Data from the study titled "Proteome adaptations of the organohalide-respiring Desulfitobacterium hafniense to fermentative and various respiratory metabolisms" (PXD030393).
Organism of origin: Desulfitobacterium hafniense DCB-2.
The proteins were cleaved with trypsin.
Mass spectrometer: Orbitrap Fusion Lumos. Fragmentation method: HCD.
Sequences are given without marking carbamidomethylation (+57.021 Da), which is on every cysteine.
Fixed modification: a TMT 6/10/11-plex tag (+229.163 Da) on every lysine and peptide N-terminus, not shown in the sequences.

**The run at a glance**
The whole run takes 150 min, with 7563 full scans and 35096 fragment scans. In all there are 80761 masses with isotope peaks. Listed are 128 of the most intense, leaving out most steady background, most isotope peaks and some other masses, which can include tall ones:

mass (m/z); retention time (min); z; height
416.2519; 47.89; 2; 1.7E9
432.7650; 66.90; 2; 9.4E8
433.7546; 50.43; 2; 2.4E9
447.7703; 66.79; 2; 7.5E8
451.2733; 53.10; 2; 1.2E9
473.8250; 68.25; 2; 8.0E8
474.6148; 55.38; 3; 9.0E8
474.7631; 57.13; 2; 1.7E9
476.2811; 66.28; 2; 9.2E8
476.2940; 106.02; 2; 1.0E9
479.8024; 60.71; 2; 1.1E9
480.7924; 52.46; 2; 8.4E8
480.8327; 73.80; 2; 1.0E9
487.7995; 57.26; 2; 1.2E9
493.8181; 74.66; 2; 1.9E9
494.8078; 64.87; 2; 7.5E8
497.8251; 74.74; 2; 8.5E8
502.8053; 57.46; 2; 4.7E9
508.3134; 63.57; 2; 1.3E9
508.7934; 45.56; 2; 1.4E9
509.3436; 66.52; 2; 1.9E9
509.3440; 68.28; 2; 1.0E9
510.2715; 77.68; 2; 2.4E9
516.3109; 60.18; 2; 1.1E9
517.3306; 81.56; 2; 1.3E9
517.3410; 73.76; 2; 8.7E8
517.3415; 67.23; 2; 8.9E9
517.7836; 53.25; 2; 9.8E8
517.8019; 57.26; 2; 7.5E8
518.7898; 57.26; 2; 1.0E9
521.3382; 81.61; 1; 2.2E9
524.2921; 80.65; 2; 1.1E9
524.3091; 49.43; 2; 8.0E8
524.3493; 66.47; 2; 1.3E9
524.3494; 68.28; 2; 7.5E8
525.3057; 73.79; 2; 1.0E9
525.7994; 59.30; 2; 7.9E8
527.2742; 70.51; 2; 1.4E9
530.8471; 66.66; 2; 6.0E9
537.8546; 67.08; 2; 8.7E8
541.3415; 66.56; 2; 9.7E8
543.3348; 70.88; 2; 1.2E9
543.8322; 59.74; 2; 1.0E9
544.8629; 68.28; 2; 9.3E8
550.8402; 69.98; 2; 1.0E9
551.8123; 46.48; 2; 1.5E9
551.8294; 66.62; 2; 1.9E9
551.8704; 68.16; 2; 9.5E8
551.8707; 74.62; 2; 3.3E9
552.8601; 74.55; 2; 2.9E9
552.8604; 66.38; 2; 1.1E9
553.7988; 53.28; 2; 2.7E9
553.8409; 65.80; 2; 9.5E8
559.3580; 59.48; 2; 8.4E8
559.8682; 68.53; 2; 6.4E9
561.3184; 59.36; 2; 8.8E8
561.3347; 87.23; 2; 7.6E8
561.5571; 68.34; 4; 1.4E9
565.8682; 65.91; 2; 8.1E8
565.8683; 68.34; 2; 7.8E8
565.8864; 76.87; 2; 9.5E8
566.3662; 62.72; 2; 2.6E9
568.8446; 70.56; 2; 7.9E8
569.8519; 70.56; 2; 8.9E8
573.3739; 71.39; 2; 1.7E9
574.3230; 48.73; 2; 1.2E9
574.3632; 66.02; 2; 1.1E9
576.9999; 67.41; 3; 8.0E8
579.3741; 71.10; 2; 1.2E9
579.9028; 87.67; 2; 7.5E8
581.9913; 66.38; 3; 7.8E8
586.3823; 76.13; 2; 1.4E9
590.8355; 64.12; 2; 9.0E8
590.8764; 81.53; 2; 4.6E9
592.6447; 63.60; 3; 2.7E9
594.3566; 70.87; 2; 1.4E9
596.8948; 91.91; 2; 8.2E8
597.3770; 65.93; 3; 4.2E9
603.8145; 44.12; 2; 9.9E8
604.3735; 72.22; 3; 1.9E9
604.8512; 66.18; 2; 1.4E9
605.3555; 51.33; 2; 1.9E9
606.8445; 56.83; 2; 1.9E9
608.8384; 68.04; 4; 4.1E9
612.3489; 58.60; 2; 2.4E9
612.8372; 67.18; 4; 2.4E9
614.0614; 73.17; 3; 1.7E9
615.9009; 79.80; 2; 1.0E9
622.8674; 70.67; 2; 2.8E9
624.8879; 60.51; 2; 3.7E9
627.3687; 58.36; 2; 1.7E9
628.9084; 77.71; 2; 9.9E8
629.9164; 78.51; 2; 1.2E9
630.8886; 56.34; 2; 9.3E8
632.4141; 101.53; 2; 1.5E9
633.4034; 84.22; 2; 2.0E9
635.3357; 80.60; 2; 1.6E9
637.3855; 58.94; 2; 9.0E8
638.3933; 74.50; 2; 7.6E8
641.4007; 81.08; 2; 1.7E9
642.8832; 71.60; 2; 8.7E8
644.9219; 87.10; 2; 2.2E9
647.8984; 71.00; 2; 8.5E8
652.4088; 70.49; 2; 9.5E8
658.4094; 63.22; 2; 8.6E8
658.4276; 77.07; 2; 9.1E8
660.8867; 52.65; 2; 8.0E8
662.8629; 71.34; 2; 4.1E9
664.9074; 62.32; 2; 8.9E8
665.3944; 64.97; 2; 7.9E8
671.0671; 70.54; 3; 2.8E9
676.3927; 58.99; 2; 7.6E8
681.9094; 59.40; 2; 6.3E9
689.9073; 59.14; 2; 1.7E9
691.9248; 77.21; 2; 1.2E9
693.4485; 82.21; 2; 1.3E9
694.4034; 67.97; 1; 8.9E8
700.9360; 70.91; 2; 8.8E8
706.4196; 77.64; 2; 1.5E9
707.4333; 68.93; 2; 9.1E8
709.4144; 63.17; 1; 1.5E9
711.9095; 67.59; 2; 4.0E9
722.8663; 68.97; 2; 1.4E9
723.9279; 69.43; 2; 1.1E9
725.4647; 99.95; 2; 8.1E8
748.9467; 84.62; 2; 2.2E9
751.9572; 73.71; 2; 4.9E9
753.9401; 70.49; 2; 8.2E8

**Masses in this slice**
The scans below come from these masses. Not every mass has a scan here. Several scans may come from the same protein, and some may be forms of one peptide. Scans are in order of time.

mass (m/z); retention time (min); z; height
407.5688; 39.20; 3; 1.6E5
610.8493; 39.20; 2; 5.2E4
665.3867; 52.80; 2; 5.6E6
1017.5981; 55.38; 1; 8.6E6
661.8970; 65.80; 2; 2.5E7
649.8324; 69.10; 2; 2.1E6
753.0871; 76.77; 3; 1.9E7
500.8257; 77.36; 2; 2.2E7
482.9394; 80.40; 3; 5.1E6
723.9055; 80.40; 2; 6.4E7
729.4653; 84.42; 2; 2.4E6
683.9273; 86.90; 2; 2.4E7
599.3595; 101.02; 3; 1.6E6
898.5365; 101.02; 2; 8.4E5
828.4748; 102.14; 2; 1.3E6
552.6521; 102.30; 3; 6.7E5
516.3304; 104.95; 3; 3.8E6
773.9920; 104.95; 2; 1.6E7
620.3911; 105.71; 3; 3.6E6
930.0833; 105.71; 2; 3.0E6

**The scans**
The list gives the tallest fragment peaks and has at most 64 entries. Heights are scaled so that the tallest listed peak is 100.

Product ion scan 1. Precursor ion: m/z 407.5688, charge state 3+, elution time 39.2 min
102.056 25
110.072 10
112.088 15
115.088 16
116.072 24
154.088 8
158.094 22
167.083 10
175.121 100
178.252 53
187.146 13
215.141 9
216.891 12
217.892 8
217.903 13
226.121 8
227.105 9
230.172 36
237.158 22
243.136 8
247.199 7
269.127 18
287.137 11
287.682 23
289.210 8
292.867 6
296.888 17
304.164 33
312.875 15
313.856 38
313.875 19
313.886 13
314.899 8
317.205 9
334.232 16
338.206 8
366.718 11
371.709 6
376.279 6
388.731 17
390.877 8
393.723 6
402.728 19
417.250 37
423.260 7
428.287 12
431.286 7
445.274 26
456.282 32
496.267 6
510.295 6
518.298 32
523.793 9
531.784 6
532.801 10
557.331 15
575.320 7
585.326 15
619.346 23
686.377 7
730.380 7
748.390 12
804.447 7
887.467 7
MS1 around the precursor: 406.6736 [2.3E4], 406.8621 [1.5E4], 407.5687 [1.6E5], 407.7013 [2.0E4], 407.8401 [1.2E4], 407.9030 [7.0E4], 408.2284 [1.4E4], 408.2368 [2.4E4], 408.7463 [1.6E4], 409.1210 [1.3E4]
Labelled peaks: 175.121 [y1] | 304.164 [y2] | 417.250 [y3] | 518.298 [y4] | 619.346 [y5] | 748.390 [y6] | 317.205 [b1] | 237.158 [b2(2+)] | 804.447 [b5] | 402.728 [b5(2+)] | 523.793 [b7(2+)] | 158.094 [y1-NH3] | 287.137 [y2-NH3] | 730.380 [y6-H2O] | 887.467 [y7-NH3] | 456.282 [b2-NH3] | 585.326 [b3-NH3] | 686.377 [b4-NH3] | 393.723 [b5-H2O(2+)] | 289.210 [a1] | 187.146 [internal-TI-CO] | 215.141 [internal-TI] | 243.136 [internal-IE] | 102.056 [imm E] | 112.088 [imm R-NH3] | 230.172 [whole tag]
Plausible peptides: {"SRETTIER": "confident, 99%"}
Protein: Transcription-repair-coupling factor (mfd, B8FZB7)

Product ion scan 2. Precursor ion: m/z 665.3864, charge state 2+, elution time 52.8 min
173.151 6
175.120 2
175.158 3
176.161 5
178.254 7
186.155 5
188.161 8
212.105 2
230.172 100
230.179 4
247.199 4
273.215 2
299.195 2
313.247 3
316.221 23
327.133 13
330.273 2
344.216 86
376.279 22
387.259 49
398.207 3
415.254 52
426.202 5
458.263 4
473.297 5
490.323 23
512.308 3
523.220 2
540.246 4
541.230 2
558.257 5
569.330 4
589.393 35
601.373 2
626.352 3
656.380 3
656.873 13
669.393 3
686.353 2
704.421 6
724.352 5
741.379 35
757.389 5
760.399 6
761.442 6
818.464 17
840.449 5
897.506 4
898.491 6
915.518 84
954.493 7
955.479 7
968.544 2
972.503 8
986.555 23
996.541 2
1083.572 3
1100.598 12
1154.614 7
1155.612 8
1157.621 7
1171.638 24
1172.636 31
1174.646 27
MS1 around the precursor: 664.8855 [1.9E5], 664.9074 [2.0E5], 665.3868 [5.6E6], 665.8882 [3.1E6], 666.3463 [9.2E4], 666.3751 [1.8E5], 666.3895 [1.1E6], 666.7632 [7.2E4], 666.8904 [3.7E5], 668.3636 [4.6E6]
Labelled peaks: 376.279 [y1] | 490.323 [y2] | 589.393 [y3] | 704.421 [y4] | 761.442 [y5] | 818.464 [y6] | 915.518 [y7] | 458.263 [y7(2+)] | 986.555 [y8] | 344.216 [b1] | 415.254 [b2] | 512.308 [b3] | 569.330 [b4] | 626.352 [b5] | 741.379 [b6] | 840.449 [b7] | 954.493 [b8] | 473.297 [y2-NH3] | 897.506 [y7-H2O] | 898.491 [y7-NH3] | 968.544 [y8-H2O] | 724.352 [b6-NH3] | 316.221 [a1] | 387.259 [a2] | 656.380 [p-H2O(2+)] | 656.873 [p-NH3(2+)] | 212.105 [internal-PGG] | 327.133 [internal-PGGD] | 426.202 [internal-PGGDV] | 540.246 [internal-PGGDVN] | 230.172 [whole tag]
Plausible peptides: {"NAPGGDVNK": "confident, 99%"}
Protein: FAD:protein FMN transferase (Dhaf_1499, B8FP26)

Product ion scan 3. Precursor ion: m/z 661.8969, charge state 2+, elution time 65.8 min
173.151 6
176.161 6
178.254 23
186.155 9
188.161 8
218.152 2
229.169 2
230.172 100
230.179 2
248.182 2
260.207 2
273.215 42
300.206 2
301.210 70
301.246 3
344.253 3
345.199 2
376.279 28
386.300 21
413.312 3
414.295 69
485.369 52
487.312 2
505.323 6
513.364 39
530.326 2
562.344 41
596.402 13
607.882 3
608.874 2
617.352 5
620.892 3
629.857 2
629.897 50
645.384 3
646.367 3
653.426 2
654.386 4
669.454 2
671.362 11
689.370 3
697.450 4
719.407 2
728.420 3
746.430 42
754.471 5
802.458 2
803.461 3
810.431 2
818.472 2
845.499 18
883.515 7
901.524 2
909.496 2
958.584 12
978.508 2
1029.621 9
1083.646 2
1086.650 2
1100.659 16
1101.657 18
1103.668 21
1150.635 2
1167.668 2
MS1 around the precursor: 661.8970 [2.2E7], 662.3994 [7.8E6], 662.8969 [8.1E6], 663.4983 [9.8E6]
Labelled peaks: 376.279 [y1] | 505.323 [y2] | 562.344 [y3] | 810.431 [y5] | 909.496 [y6] | 301.210 [b1] | 414.295 [b2] | 513.364 [b3] | 818.472 [b6] | 487.312 [y2-H2O] | 645.384 [y4-H2O] | 646.367 [y4-NH3] | 746.430 [y5-CH4SO] | 845.499 [y6-CH4SO] | 958.584 [y7-CH4SO] | 596.402 [b4-CH4SO] | 697.450 [b5-CH4SO] | 754.471 [b6-CH4SO] | 883.515 [b7-CH4SO] | 273.215 [a1] | 386.300 [a2] | 485.369 [a3] | 629.897 [p-CH4SO(2+)] | 230.172 [whole tag]
Plausible peptides: {"ALVM[+15.9949]TGEK": "confident, 99%"}
Protein: 4Fe-4S ferredoxin, iron-sulfur binding (Dhaf_0257, B8G0Q6)

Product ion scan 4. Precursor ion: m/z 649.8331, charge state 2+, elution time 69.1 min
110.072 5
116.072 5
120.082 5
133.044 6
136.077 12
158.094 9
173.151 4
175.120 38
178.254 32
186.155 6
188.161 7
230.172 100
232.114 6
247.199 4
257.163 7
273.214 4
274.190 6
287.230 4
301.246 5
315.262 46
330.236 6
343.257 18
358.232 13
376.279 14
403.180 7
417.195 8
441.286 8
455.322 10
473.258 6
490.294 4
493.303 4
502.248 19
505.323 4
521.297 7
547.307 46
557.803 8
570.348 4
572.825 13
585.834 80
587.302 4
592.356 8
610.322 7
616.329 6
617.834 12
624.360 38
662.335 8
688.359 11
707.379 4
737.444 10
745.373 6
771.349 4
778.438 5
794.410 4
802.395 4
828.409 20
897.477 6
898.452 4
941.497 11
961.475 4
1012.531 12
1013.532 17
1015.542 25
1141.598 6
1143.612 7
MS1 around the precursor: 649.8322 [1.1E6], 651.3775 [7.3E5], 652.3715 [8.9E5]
Labelled peaks: 175.120 [y1] | 274.190 [y2] | 547.307 [y4] | 662.335 [y5] | 343.257 [b1] | 490.294 [b2] | 158.094 [y1-NH3] | 257.163 [y2-NH3] | 417.195 [y3-NH3] | 745.373 [y6-CH4SO] | 688.359 [b4-CH4SO] | 961.475 [b6-CH4SO] | 315.262 [a1] | 617.834 [p-CH4SO(2+)] | 133.044 [imm C(cam)] | 230.172 [whole tag]
Plausible peptides: {"IM[+15.9949]M[+15.9949]DICVR": "confident, 99%"}
Protein: 4Fe-4S ferredoxin, iron-sulfur binding (Dhaf_0257, B8G0Q6)

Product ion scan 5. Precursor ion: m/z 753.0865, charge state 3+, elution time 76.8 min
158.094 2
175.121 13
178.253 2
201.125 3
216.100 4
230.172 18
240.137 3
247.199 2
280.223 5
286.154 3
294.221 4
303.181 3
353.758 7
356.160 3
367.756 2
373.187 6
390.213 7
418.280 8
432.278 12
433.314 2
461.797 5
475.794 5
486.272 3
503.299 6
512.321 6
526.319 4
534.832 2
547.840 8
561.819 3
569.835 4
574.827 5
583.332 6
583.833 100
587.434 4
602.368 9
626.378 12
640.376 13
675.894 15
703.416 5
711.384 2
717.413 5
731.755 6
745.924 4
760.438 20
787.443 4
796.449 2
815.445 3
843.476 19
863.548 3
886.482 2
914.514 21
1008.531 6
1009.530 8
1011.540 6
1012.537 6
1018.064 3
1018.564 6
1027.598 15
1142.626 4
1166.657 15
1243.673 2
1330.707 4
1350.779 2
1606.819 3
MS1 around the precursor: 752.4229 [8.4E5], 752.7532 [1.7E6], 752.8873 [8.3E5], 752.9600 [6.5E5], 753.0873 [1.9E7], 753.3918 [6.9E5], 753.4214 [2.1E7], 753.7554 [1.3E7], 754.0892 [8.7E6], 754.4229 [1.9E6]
Labelled peaks: 175.121 [y1] | 303.181 [y2] | 390.213 [y3] | 503.299 [y4] | 602.368 [y5] | 703.416 [y6] | 760.438 [y7] | 587.434 [b1] | 294.221 [b1(2+)] | 367.756 [b2(2+)] | 863.548 [b3] | 432.278 [b3(2+)] | 475.794 [b4(2+)] | 526.319 [b5(2+)] | 1166.657 [b6] | 583.833 [b6(2+)] | 640.376 [b7(2+)] | 1350.779 [b8] | 675.894 [b8(2+)] | 158.094 [y1-NH3] | 286.154 [y2-NH3] | 373.187 [y3-NH3] | 486.272 [y4-NH3] | 843.476 [y8-CH4SO] | 914.514 [y9-CH4SO] | 1027.598 [y10-CH4SO] | 1142.626 [y11-CH4SO] | 1243.673 [y12-CH4SO] | 1330.707 [y13-CH4SO] | 1606.819 [y15-CH4SO] | 574.827 [b6-H2O(2+)] | 731.755 [p-CH4SO(3+)] | 201.125 [internal-TV] | 216.100 [internal-SQ] | 230.172 [whole tag]
Plausible peptides: {"KFESTDIAM[+15.9949]GTVISQR": "confident, 99%"}
Protein: FAD:protein FMN transferase (Dhaf_1499, B8FP26)

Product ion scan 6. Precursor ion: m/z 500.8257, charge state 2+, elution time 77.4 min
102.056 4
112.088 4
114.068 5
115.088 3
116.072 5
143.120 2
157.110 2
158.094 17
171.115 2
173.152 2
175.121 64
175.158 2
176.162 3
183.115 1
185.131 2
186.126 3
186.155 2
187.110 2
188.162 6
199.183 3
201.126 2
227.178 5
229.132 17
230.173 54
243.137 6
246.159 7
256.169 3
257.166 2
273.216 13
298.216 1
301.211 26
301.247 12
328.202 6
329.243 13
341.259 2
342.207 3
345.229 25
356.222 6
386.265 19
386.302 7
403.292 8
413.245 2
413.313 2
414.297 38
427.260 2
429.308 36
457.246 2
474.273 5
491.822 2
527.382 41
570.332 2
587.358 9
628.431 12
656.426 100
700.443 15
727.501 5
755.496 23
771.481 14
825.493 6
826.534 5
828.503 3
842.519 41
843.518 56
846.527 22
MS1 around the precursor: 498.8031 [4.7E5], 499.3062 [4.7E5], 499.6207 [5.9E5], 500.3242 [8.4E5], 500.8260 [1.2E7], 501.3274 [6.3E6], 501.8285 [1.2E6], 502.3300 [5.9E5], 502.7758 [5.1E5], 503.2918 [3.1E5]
Labelled peaks: 175.121 [y1] | 246.159 [y2] | 345.229 [y3] | 474.273 [y4] | 587.358 [y5] | 700.443 [y6] | 301.211 [b1] | 414.297 [b2] | 527.382 [b3] | 656.426 [b4] | 755.496 [b5] | 826.534 [b6] | 157.110 [y1-H2O] | 158.094 [y1-NH3] | 229.132 [y2-NH3] | 328.202 [y3-NH3] | 457.246 [y4-NH3] | 570.332 [y5-NH3] | 273.216 [a1] | 386.302 [a2] | 628.431 [a4] | 727.501 [a5] | 491.822 [p-H2O(2+)] | 143.120 [internal-VA-CO] | 171.115 [internal-VA] | 199.183 [internal-LL-CO] | 227.178 [internal-LL] | 243.137 [internal-LE] | 342.207 [internal-LEV] | 356.222 [internal-LLE] | 413.245 [internal-LEVA] | 102.056 [imm E] | 112.088 [imm R-NH3] | 230.173 [whole tag]
Plausible peptides: {"ALLEVAR": "confident, 99%"}
Protein: Threonylcarbamoyladenosine tRNA methylthiotransferase MtaB (Dhaf_4295, B8FUN0)

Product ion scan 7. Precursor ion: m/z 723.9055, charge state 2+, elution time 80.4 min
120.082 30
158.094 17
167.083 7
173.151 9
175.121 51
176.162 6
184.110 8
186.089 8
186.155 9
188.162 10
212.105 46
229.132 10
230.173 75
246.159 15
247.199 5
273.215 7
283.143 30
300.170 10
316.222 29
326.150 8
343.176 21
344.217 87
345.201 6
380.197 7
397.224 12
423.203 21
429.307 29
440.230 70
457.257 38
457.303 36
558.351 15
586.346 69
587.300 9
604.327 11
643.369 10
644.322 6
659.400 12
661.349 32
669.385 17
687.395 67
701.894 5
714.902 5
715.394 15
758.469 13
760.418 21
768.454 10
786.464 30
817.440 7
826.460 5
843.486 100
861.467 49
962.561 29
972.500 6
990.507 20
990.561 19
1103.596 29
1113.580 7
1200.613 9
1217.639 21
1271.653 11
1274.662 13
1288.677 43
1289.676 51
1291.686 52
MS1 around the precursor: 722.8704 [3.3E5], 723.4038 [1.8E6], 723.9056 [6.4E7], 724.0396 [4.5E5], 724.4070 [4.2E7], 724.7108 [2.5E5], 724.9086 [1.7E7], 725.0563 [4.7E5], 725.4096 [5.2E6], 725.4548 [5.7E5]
Labelled peaks: 175.121 [y1] | 246.159 [y2] | 457.257 [y4] | 604.327 [y5] | 661.349 [y6] | 760.418 [y7] | 861.467 [y8] | 990.507 [y9] | 1103.596 [y10] | 344.217 [b1] | 457.303 [b2] | 586.346 [b3] | 687.395 [b4] | 786.464 [b5] | 843.486 [b6] | 990.561 [b7] | 158.094 [y1-NH3] | 229.132 [y2-NH3] | 343.176 [y3-NH3] | 440.230 [y4-NH3] | 587.300 [y5-NH3] | 644.322 [y6-NH3] | 972.500 [y9-H2O] | 669.385 [b4-H2O] | 768.454 [b5-H2O] | 826.460 [b6-NH3] | 316.222 [a1] | 429.307 [a2] | 558.351 [a3] | 659.400 [a4] | 758.469 [a5] | 962.561 [a7] | 714.902 [p-H2O(2+)] | 715.394 [p-NH3(2+)] | 184.110 [internal-PN-CO] | 186.089 [internal-NA] | 212.105 [internal-PN] | 283.143 [internal-PNA] | 120.082 [imm F] | 230.173 [whole tag]
Plausible peptides: {"NLETVGFPNAR": "confident, 99%"}
Protein: 4Fe-4S ferredoxin, iron-sulfur binding (Dhaf_0257, B8G0Q6)

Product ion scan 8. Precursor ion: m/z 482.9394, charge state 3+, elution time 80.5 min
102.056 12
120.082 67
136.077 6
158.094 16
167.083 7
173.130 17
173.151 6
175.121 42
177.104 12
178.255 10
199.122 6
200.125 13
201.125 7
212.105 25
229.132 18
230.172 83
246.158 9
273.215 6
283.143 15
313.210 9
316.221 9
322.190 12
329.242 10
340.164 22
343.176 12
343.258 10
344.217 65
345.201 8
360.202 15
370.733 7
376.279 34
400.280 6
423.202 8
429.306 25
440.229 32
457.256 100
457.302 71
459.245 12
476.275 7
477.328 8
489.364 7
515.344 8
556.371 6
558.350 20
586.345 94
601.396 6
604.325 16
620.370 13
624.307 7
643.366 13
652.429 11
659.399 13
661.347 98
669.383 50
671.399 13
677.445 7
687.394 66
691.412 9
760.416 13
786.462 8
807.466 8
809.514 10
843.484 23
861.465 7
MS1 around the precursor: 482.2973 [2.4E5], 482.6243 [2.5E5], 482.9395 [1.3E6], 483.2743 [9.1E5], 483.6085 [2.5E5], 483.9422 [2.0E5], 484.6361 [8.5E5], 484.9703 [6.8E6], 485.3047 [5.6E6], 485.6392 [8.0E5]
The same neutral mass as scan 7, in a different charge state and at about the same time. The peaks in common include that scan's b6, y1, y2, y4, y5, y6, y7 and y8.
Labelled peaks: 175.121 [y1] | 246.158 [y2] | 360.202 [y3] | 457.256 [y4] | 229.132 [y4(2+)] | 604.325 [y5] | 661.347 [y6] | 760.416 [y7] | 861.465 [y8] | 344.217 [b1] | 457.302 [b2] | 586.345 [b3] | 687.394 [b4] | 786.462 [b5] | 843.484 [b6] | 158.094 [y1-NH3] | 343.176 [y3-NH3] | 440.229 [y4-NH3] | 669.383 [b4-H2O] | 316.221 [a1] | 429.306 [a2] | 558.350 [a3] | 659.399 [a4] | 173.130 [internal-TV-CO] | 201.125 [internal-TV] | 212.105 [internal-PN] | 283.143 [internal-PNA] | 102.056 [imm E] | 120.082 [imm F] | 230.172 [whole tag]
Plausible peptides: {"NLETVGFPNAR": "confident, 99%"}
Protein: 4Fe-4S ferredoxin, iron-sulfur binding (Dhaf_0257, B8G0Q6)

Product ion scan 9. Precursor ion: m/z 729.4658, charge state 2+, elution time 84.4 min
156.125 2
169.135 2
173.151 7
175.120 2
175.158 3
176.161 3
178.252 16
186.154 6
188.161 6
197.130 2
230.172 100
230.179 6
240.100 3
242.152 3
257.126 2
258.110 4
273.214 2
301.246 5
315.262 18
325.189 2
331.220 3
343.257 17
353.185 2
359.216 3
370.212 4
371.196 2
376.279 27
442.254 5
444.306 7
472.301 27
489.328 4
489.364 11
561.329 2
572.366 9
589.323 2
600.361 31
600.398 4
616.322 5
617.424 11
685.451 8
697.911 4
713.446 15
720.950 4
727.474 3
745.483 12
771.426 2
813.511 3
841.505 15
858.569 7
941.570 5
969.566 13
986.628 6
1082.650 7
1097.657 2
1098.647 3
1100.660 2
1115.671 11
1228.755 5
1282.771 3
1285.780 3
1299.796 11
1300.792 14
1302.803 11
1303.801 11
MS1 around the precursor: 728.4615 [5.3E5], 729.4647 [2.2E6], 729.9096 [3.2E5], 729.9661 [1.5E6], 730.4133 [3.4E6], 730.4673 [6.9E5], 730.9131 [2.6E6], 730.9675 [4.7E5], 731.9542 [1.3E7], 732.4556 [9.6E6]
Labelled peaks: 376.279 [y1] | 489.364 [y2] | 617.424 [y3] | 745.483 [y4] | 858.569 [y5] | 986.628 [y6] | 1115.671 [y7] | 343.257 [b1] | 472.301 [b2] | 600.361 [b3] | 713.446 [b4] | 841.505 [b5] | 969.566 [b6] | 1082.650 [b7] | 600.398 [y3-NH3] | 727.474 [y4-H2O] | 1097.657 [y7-H2O] | 1098.647 [y7-NH3] | 315.262 [a1] | 444.306 [a2] | 572.366 [a3] | 685.451 [a4] | 813.511 [a5] | 941.570 [a6] | 720.950 [p-NH3(2+)] | 240.100 [internal-EQ-H2O] | 242.152 [internal-QI] | 257.126 [internal-QQ] | 258.110 [internal-EQ] | 353.185 [internal-EQI-H2O] | 370.212 [internal-QIQ] | 371.196 [internal-EQI] | 230.172 [whole tag]
Plausible peptides: {"IEQIQQLK": "confident, 99%"}
Protein: Transcription-repair-coupling factor (mfd, B8FZB7)

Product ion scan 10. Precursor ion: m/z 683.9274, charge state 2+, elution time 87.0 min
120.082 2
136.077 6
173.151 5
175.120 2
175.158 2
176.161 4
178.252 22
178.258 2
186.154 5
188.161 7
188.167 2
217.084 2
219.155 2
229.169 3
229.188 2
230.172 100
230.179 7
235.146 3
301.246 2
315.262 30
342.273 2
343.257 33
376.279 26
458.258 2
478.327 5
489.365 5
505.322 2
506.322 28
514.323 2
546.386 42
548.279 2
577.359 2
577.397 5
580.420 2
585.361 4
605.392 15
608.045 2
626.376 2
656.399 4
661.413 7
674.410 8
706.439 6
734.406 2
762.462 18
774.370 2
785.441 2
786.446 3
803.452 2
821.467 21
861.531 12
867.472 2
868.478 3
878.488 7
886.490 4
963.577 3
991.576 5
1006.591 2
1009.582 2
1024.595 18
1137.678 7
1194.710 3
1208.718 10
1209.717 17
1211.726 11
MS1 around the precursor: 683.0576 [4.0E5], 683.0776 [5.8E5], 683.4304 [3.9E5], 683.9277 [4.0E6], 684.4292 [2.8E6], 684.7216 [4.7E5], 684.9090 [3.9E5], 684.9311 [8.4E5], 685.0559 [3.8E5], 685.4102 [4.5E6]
Labelled peaks: 376.279 [y1] | 489.365 [y2] | 546.386 [y3] | 661.413 [y4] | 762.462 [y5] | 861.531 [y6] | 1024.595 [y7] | 343.257 [b1] | 506.322 [b2] | 605.392 [b3] | 706.439 [b4] | 821.467 [b5] | 878.488 [b6] | 991.576 [b7] | 1006.591 [y7-H2O] | 803.452 [b5-H2O] | 315.262 [a1] | 478.327 [a2] | 577.397 [a3] | 963.577 [a7] | 217.084 [internal-TD] | 136.077 [imm Y] | 230.172 [whole tag]
Plausible peptides: {"IYVTDGLK": "confident, 99%"}
Protein: FAD:protein FMN transferase (Dhaf_1499, B8FP26)

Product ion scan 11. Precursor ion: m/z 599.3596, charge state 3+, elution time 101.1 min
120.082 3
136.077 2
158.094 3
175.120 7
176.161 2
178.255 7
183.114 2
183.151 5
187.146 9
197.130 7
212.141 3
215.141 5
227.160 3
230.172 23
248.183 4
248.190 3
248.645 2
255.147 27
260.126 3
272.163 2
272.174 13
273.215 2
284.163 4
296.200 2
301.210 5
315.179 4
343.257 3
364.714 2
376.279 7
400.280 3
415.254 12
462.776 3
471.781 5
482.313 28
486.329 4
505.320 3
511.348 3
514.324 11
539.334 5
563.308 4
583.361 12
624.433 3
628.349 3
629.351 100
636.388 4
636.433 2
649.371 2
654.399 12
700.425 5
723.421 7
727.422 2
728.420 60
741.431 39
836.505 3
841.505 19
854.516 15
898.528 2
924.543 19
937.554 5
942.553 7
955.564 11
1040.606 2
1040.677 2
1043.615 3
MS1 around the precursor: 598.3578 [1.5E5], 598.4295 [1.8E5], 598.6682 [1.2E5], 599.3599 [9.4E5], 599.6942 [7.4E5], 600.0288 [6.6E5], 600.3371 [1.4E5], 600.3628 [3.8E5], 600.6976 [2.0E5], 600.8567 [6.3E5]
Labelled peaks: 175.120 [y1] | 272.174 [y2] | 482.313 [y4] | 583.361 [y5] | 654.399 [y6] | 741.431 [y7] | 854.516 [y8] | 955.564 [y9] | 301.210 [b1] | 415.254 [b2] | 514.324 [b3] | 629.351 [b4] | 728.420 [b5] | 841.505 [b6] | 942.553 [b7] | 158.094 [y1-NH3] | 255.147 [y2-NH3] | 636.388 [y6-H2O] | 723.421 [y7-H2O] | 836.505 [y8-H2O] | 937.554 [y9-H2O] | 924.543 [b7-H2O] | 273.215 [a1] | 486.329 [a3] | 700.425 [a5] | 187.146 [internal-LT-CO] | 197.130 [internal-LT-H2O] | 215.141 [internal-LT] | 260.126 [internal-SAT] | 272.163 [internal-LSA] | 230.172 [whole tag]
Plausible peptides: {"ANVDVLTLSATPIPR": "confident, 99%"}
Protein: Transcription-repair-coupling factor (mfd, B8FZB7)

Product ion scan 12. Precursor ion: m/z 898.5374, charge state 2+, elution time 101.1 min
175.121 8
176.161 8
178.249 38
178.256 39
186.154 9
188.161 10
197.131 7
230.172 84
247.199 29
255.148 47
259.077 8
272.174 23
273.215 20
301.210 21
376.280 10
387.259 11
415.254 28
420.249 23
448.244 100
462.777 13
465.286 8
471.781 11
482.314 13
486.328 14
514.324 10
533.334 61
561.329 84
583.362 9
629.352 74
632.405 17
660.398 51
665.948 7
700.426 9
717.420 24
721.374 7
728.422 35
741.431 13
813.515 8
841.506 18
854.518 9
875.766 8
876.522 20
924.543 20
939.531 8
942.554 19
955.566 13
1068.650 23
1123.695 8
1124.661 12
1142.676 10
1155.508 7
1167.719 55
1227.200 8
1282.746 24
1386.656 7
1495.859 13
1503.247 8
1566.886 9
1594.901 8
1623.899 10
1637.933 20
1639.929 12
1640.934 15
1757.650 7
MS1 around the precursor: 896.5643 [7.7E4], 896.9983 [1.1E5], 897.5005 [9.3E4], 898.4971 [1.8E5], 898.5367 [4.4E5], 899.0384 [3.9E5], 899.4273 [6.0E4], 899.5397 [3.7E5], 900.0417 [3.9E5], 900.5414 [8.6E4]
Same neutral mass as scan 11, in a different charge state and at about the same time. The peaks in common include scan 11's b7, y1, y2, y4, y5, y7, y8 and y9.
Labelled peaks: 175.121 [y1] | 272.174 [y2] | 482.314 [y4] | 583.362 [y5] | 741.431 [y7] | 854.518 [y8] | 955.566 [y9] | 1068.650 [y10] | 1167.719 [y11] | 1282.746 [y12] | 1495.859 [y14] | 301.210 [b1] | 415.254 [b2] | 514.324 [b3] | 629.352 [b4] | 728.422 [b5] | 841.506 [b6] | 942.554 [b7] | 1142.676 [b9] | 255.148 [y2-NH3] | 465.286 [y4-NH3] | 924.543 [b7-H2O] | 1124.661 [b9-H2O] | 273.215 [a1] | 387.259 [a2] | 486.328 [a3] | 700.426 [a5] | 813.515 [a6] | 230.172 [whole tag]
Plausible peptides: {"ANVDVLTLSATPIPR": "confident, 99%"}
Protein: Transcription-repair-coupling factor (mfd, B8FZB7)

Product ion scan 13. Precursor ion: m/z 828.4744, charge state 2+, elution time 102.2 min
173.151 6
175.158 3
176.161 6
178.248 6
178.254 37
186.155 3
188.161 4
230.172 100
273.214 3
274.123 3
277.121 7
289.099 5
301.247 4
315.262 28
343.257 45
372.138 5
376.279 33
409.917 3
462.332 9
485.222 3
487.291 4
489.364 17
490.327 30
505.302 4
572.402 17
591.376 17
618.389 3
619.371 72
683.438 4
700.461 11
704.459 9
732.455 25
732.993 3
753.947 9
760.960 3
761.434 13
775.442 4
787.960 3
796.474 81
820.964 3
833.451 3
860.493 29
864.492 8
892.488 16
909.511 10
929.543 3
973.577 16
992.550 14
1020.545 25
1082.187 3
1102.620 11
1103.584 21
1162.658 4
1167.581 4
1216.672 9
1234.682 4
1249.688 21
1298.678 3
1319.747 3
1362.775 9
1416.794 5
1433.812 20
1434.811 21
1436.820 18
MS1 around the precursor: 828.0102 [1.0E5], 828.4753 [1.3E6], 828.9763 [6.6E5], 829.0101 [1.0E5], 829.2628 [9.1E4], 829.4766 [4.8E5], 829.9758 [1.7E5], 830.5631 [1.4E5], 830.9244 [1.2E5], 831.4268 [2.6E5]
Labelled peaks: 376.279 [y1] | 489.364 [y2] | 343.257 [b1] | 490.327 [b2] | 619.371 [b3] | 732.455 [b4] | 892.488 [b5] | 1020.545 [b6] | 1167.581 [b7] | 572.402 [y3-CH4SO] | 618.389 [y3-H2O] | 700.461 [y4-CH4SO] | 860.493 [y5-CH4SO] | 973.577 [y6-CH4SO] | 1102.620 [y7-CH4SO] | 1249.688 [y8-CH4SO] | 1103.584 [b7-CH4SO] | 1216.672 [b8-CH4SO] | 315.262 [a1] | 462.332 [a2] | 591.376 [a3] | 704.459 [a4] | 864.492 [a5] | 992.550 [a6] | 796.474 [p-CH4SO(2+)] | 230.172 [whole tag]
Plausible peptides: {"LFEICQM[+15.9949]LK": "confident, 99%"}
Protein: Cobalamin B12-binding domain protein (Dhaf_2929, B8FYM9)

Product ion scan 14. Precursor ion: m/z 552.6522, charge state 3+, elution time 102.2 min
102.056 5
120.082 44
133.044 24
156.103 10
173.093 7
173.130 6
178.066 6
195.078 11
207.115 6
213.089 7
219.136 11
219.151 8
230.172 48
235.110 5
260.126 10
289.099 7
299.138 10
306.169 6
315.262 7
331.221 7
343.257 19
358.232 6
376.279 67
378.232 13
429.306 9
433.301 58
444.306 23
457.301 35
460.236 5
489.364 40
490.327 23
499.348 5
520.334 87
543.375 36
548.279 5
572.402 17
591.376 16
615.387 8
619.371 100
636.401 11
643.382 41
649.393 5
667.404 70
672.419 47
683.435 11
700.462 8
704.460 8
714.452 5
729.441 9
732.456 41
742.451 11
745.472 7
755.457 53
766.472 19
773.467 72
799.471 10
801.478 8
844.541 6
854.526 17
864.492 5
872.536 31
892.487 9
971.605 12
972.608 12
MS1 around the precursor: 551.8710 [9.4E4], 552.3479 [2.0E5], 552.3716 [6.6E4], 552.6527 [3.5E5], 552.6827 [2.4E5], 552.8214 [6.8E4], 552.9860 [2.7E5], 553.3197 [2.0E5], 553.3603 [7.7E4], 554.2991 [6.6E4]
Same neutral mass as scan 13, in a different charge state and at about the same time. Recurring here: that scan's b1, b2, b3, b4, b5, y1 and y2.
Labelled peaks: 376.279 [y1] | 489.364 [y2] | 636.401 [y3] | 343.257 [b1] | 490.327 [b2] | 619.371 [b3] | 732.456 [b4] | 892.487 [b5] | 572.402 [y3-CH4SO] | 700.462 [y4-CH4SO] | 714.452 [b4-H2O] | 315.262 [a1] | 591.376 [a3] | 704.460 [a4] | 864.492 [a5] | 102.056 [imm E] | 120.082 [imm F] | 133.044 [imm C(cam)] | 230.172 [whole tag]
Plausible peptides: {"LFEICQM[+15.9949]LK": "confident, 99%"}
Protein: Cobalamin B12-binding domain protein (Dhaf_2929, B8FYM9)

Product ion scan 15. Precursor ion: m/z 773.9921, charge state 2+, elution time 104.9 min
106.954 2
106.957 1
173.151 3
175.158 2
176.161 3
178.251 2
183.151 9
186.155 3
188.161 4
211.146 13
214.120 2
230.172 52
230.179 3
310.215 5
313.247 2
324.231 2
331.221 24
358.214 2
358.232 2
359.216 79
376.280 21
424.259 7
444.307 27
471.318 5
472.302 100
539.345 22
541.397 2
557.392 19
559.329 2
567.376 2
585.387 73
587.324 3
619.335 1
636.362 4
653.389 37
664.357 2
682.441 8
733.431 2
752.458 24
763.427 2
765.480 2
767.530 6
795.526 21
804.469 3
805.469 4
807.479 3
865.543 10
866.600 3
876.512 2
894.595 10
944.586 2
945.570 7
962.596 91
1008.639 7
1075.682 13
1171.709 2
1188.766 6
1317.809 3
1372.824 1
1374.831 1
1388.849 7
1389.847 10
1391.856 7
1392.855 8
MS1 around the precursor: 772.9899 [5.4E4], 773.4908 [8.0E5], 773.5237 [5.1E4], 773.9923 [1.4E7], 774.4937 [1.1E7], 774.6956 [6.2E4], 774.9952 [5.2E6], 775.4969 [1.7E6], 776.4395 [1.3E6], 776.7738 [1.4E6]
Labelled peaks: 376.280 [y1] | 539.345 [y2] | 653.389 [y3] | 752.458 [y4] | 865.543 [y5] | 962.596 [y6] | 1075.682 [y7] | 1188.766 [y8] | 359.216 [b1] | 472.302 [b2] | 585.387 [b3] | 682.441 [b4] | 795.526 [b5] | 894.595 [b6] | 1008.639 [b7] | 1171.709 [b8] | 636.362 [y3-NH3] | 945.570 [y6-NH3] | 567.376 [b3-H2O] | 331.221 [a1] | 444.307 [a2] | 557.392 [a3] | 767.530 [a5] | 866.600 [a6] | 765.480 [p-NH3(2+)] | 183.151 [internal-LP-CO] | 211.146 [internal-LP] | 214.120 [internal-VN] | 310.215 [internal-PLV] | 324.231 [internal-LLP] | 424.259 [internal-PLVN] | 587.324 [internal-PLVNY] | 230.172 [whole tag]
Plausible peptides: {"ELLPLVNYK": "confident, 99%"}
Protein: FAD:protein FMN transferase (Dhaf_1499, B8FP26)

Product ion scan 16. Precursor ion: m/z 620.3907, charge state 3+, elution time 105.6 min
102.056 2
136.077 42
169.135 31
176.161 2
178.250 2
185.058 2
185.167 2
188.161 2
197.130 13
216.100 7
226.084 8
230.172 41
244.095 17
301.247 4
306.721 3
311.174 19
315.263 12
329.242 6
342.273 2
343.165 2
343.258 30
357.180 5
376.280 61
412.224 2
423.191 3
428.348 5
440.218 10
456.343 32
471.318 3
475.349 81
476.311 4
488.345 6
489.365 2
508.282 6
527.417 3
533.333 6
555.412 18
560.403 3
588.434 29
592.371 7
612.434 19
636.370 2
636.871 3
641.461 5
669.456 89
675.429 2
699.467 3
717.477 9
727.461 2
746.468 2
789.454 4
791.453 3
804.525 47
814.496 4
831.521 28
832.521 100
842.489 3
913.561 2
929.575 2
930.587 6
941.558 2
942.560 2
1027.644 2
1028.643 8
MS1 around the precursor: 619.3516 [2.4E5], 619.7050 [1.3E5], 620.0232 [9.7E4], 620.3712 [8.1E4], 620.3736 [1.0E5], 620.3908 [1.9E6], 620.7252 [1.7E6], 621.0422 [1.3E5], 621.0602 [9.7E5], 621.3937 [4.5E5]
Labelled peaks: 376.280 [y1] | 475.349 [y2] | 588.434 [y3] | 717.477 [y4] | 831.521 [y5] | 930.587 [y6] | 1027.644 [y7] | 343.258 [b1] | 456.343 [b2] | 555.412 [b3] | 612.434 [b4] | 669.456 [b5] | 832.521 [b6] | 929.575 [b7] | 1028.643 [b8] | 699.467 [y4-H2O] | 913.561 [y6-NH3] | 315.263 [a1] | 428.348 [a2] | 527.417 [a3] | 641.461 [a5] | 804.525 [a6] | 169.135 [internal-PV-CO] | 197.130 [internal-PV] | 216.100 [internal-NE-CO] | 226.084 [internal-NE-H2O] | 244.095 [internal-NE] | 311.174 [internal-PVN] | 343.165 [internal-VNE] | 357.180 [internal-NEI] | 440.218 [internal-PVNE] | 102.056 [imm E] | 136.077 [imm Y] | 230.172 [whole tag]
Plausible peptides: {"IIVGGYPVNEIVK": "confident, 99%"}
Protein: Cobalamin B12-binding domain protein (Dhaf_2929, B8FYM9)

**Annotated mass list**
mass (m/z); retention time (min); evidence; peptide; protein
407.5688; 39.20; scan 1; SRETTIER; mfd
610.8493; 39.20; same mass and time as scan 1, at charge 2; SRETTIER; mfd
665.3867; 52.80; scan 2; NAPGGDVNK; FAD:protein FMN transferase (B8FP26)
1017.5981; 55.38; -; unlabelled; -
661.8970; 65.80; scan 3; ALVM[+15.9949]TGEK; 4Fe-4S ferredoxin, iron-sulfur binding (B8G0Q6)
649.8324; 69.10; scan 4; IM[+15.9949]M[+15.9949]DICVR; 4Fe-4S ferredoxin, iron-sulfur binding (B8G0Q6)
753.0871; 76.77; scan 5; KFESTDIAM[+15.9949]GTVISQR; FAD:protein FMN transferase (B8FP26)
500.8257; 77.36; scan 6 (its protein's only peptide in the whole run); ALLEVAR; Threonylcarbamoyladenosine tRNA methylthiotransferase MtaB (B8FUN0) (rests on one peptide)
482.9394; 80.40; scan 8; NLETVGFPNAR; 4Fe-4S ferredoxin, iron-sulfur binding (B8G0Q6)
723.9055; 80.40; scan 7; NLETVGFPNAR; 4Fe-4S ferredoxin, iron-sulfur binding (B8G0Q6)
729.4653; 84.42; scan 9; IEQIQQLK; mfd
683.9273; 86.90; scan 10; IYVTDGLK; FAD:protein FMN transferase (B8FP26)
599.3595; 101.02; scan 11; ANVDVLTLSATPIPR; mfd
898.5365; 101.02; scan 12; ANVDVLTLSATPIPR; mfd
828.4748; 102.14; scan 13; LFEICQM[+15.9949]LK; Cobalamin B12-binding domain protein (B8FYM9)
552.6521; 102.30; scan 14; LFEICQM[+15.9949]LK; Cobalamin B12-binding domain protein (B8FYM9)
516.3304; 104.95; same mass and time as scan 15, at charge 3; ELLPLVNYK; FAD:protein FMN transferase (B8FP26)
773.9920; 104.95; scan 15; ELLPLVNYK; FAD:protein FMN transferase (B8FP26)
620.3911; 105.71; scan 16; IIVGGYPVNEIVK; Cobalamin B12-binding domain protein (B8FYM9)
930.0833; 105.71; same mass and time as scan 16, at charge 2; IIVGGYPVNEIVK; Cobalamin B12-binding domain protein (B8FYM9)

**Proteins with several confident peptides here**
- Scans 1, 9, 11 and 12: 3 peptides of Transcription-repair-coupling factor (mfd, B8FZB7). These scans cover residues 114-121, 794-808 and 1117-1124 of its 1197 residues.
- Scans 2, 5, 10 and 15: 4 peptides of FAD:protein FMN transferase (Dhaf_1499, B8FP26). These scans cover residues 63-78, 105-113, 175-183 and 356-363 of its 380 residues.
- Scans 3, 4, 7 and 8: 3 peptides of 4Fe-4S ferredoxin, iron-sulfur binding (Dhaf_0257, B8G0Q6). These scans cover residues 46-56, 91-98 and 515-522 of its 542 residues.
- Scans 13, 14 and 16: 2 peptides of Cobalamin B12-binding domain protein (Dhaf_2929, B8FYM9). These scans cover residues 171-183 and 198-206 of its 216 residues.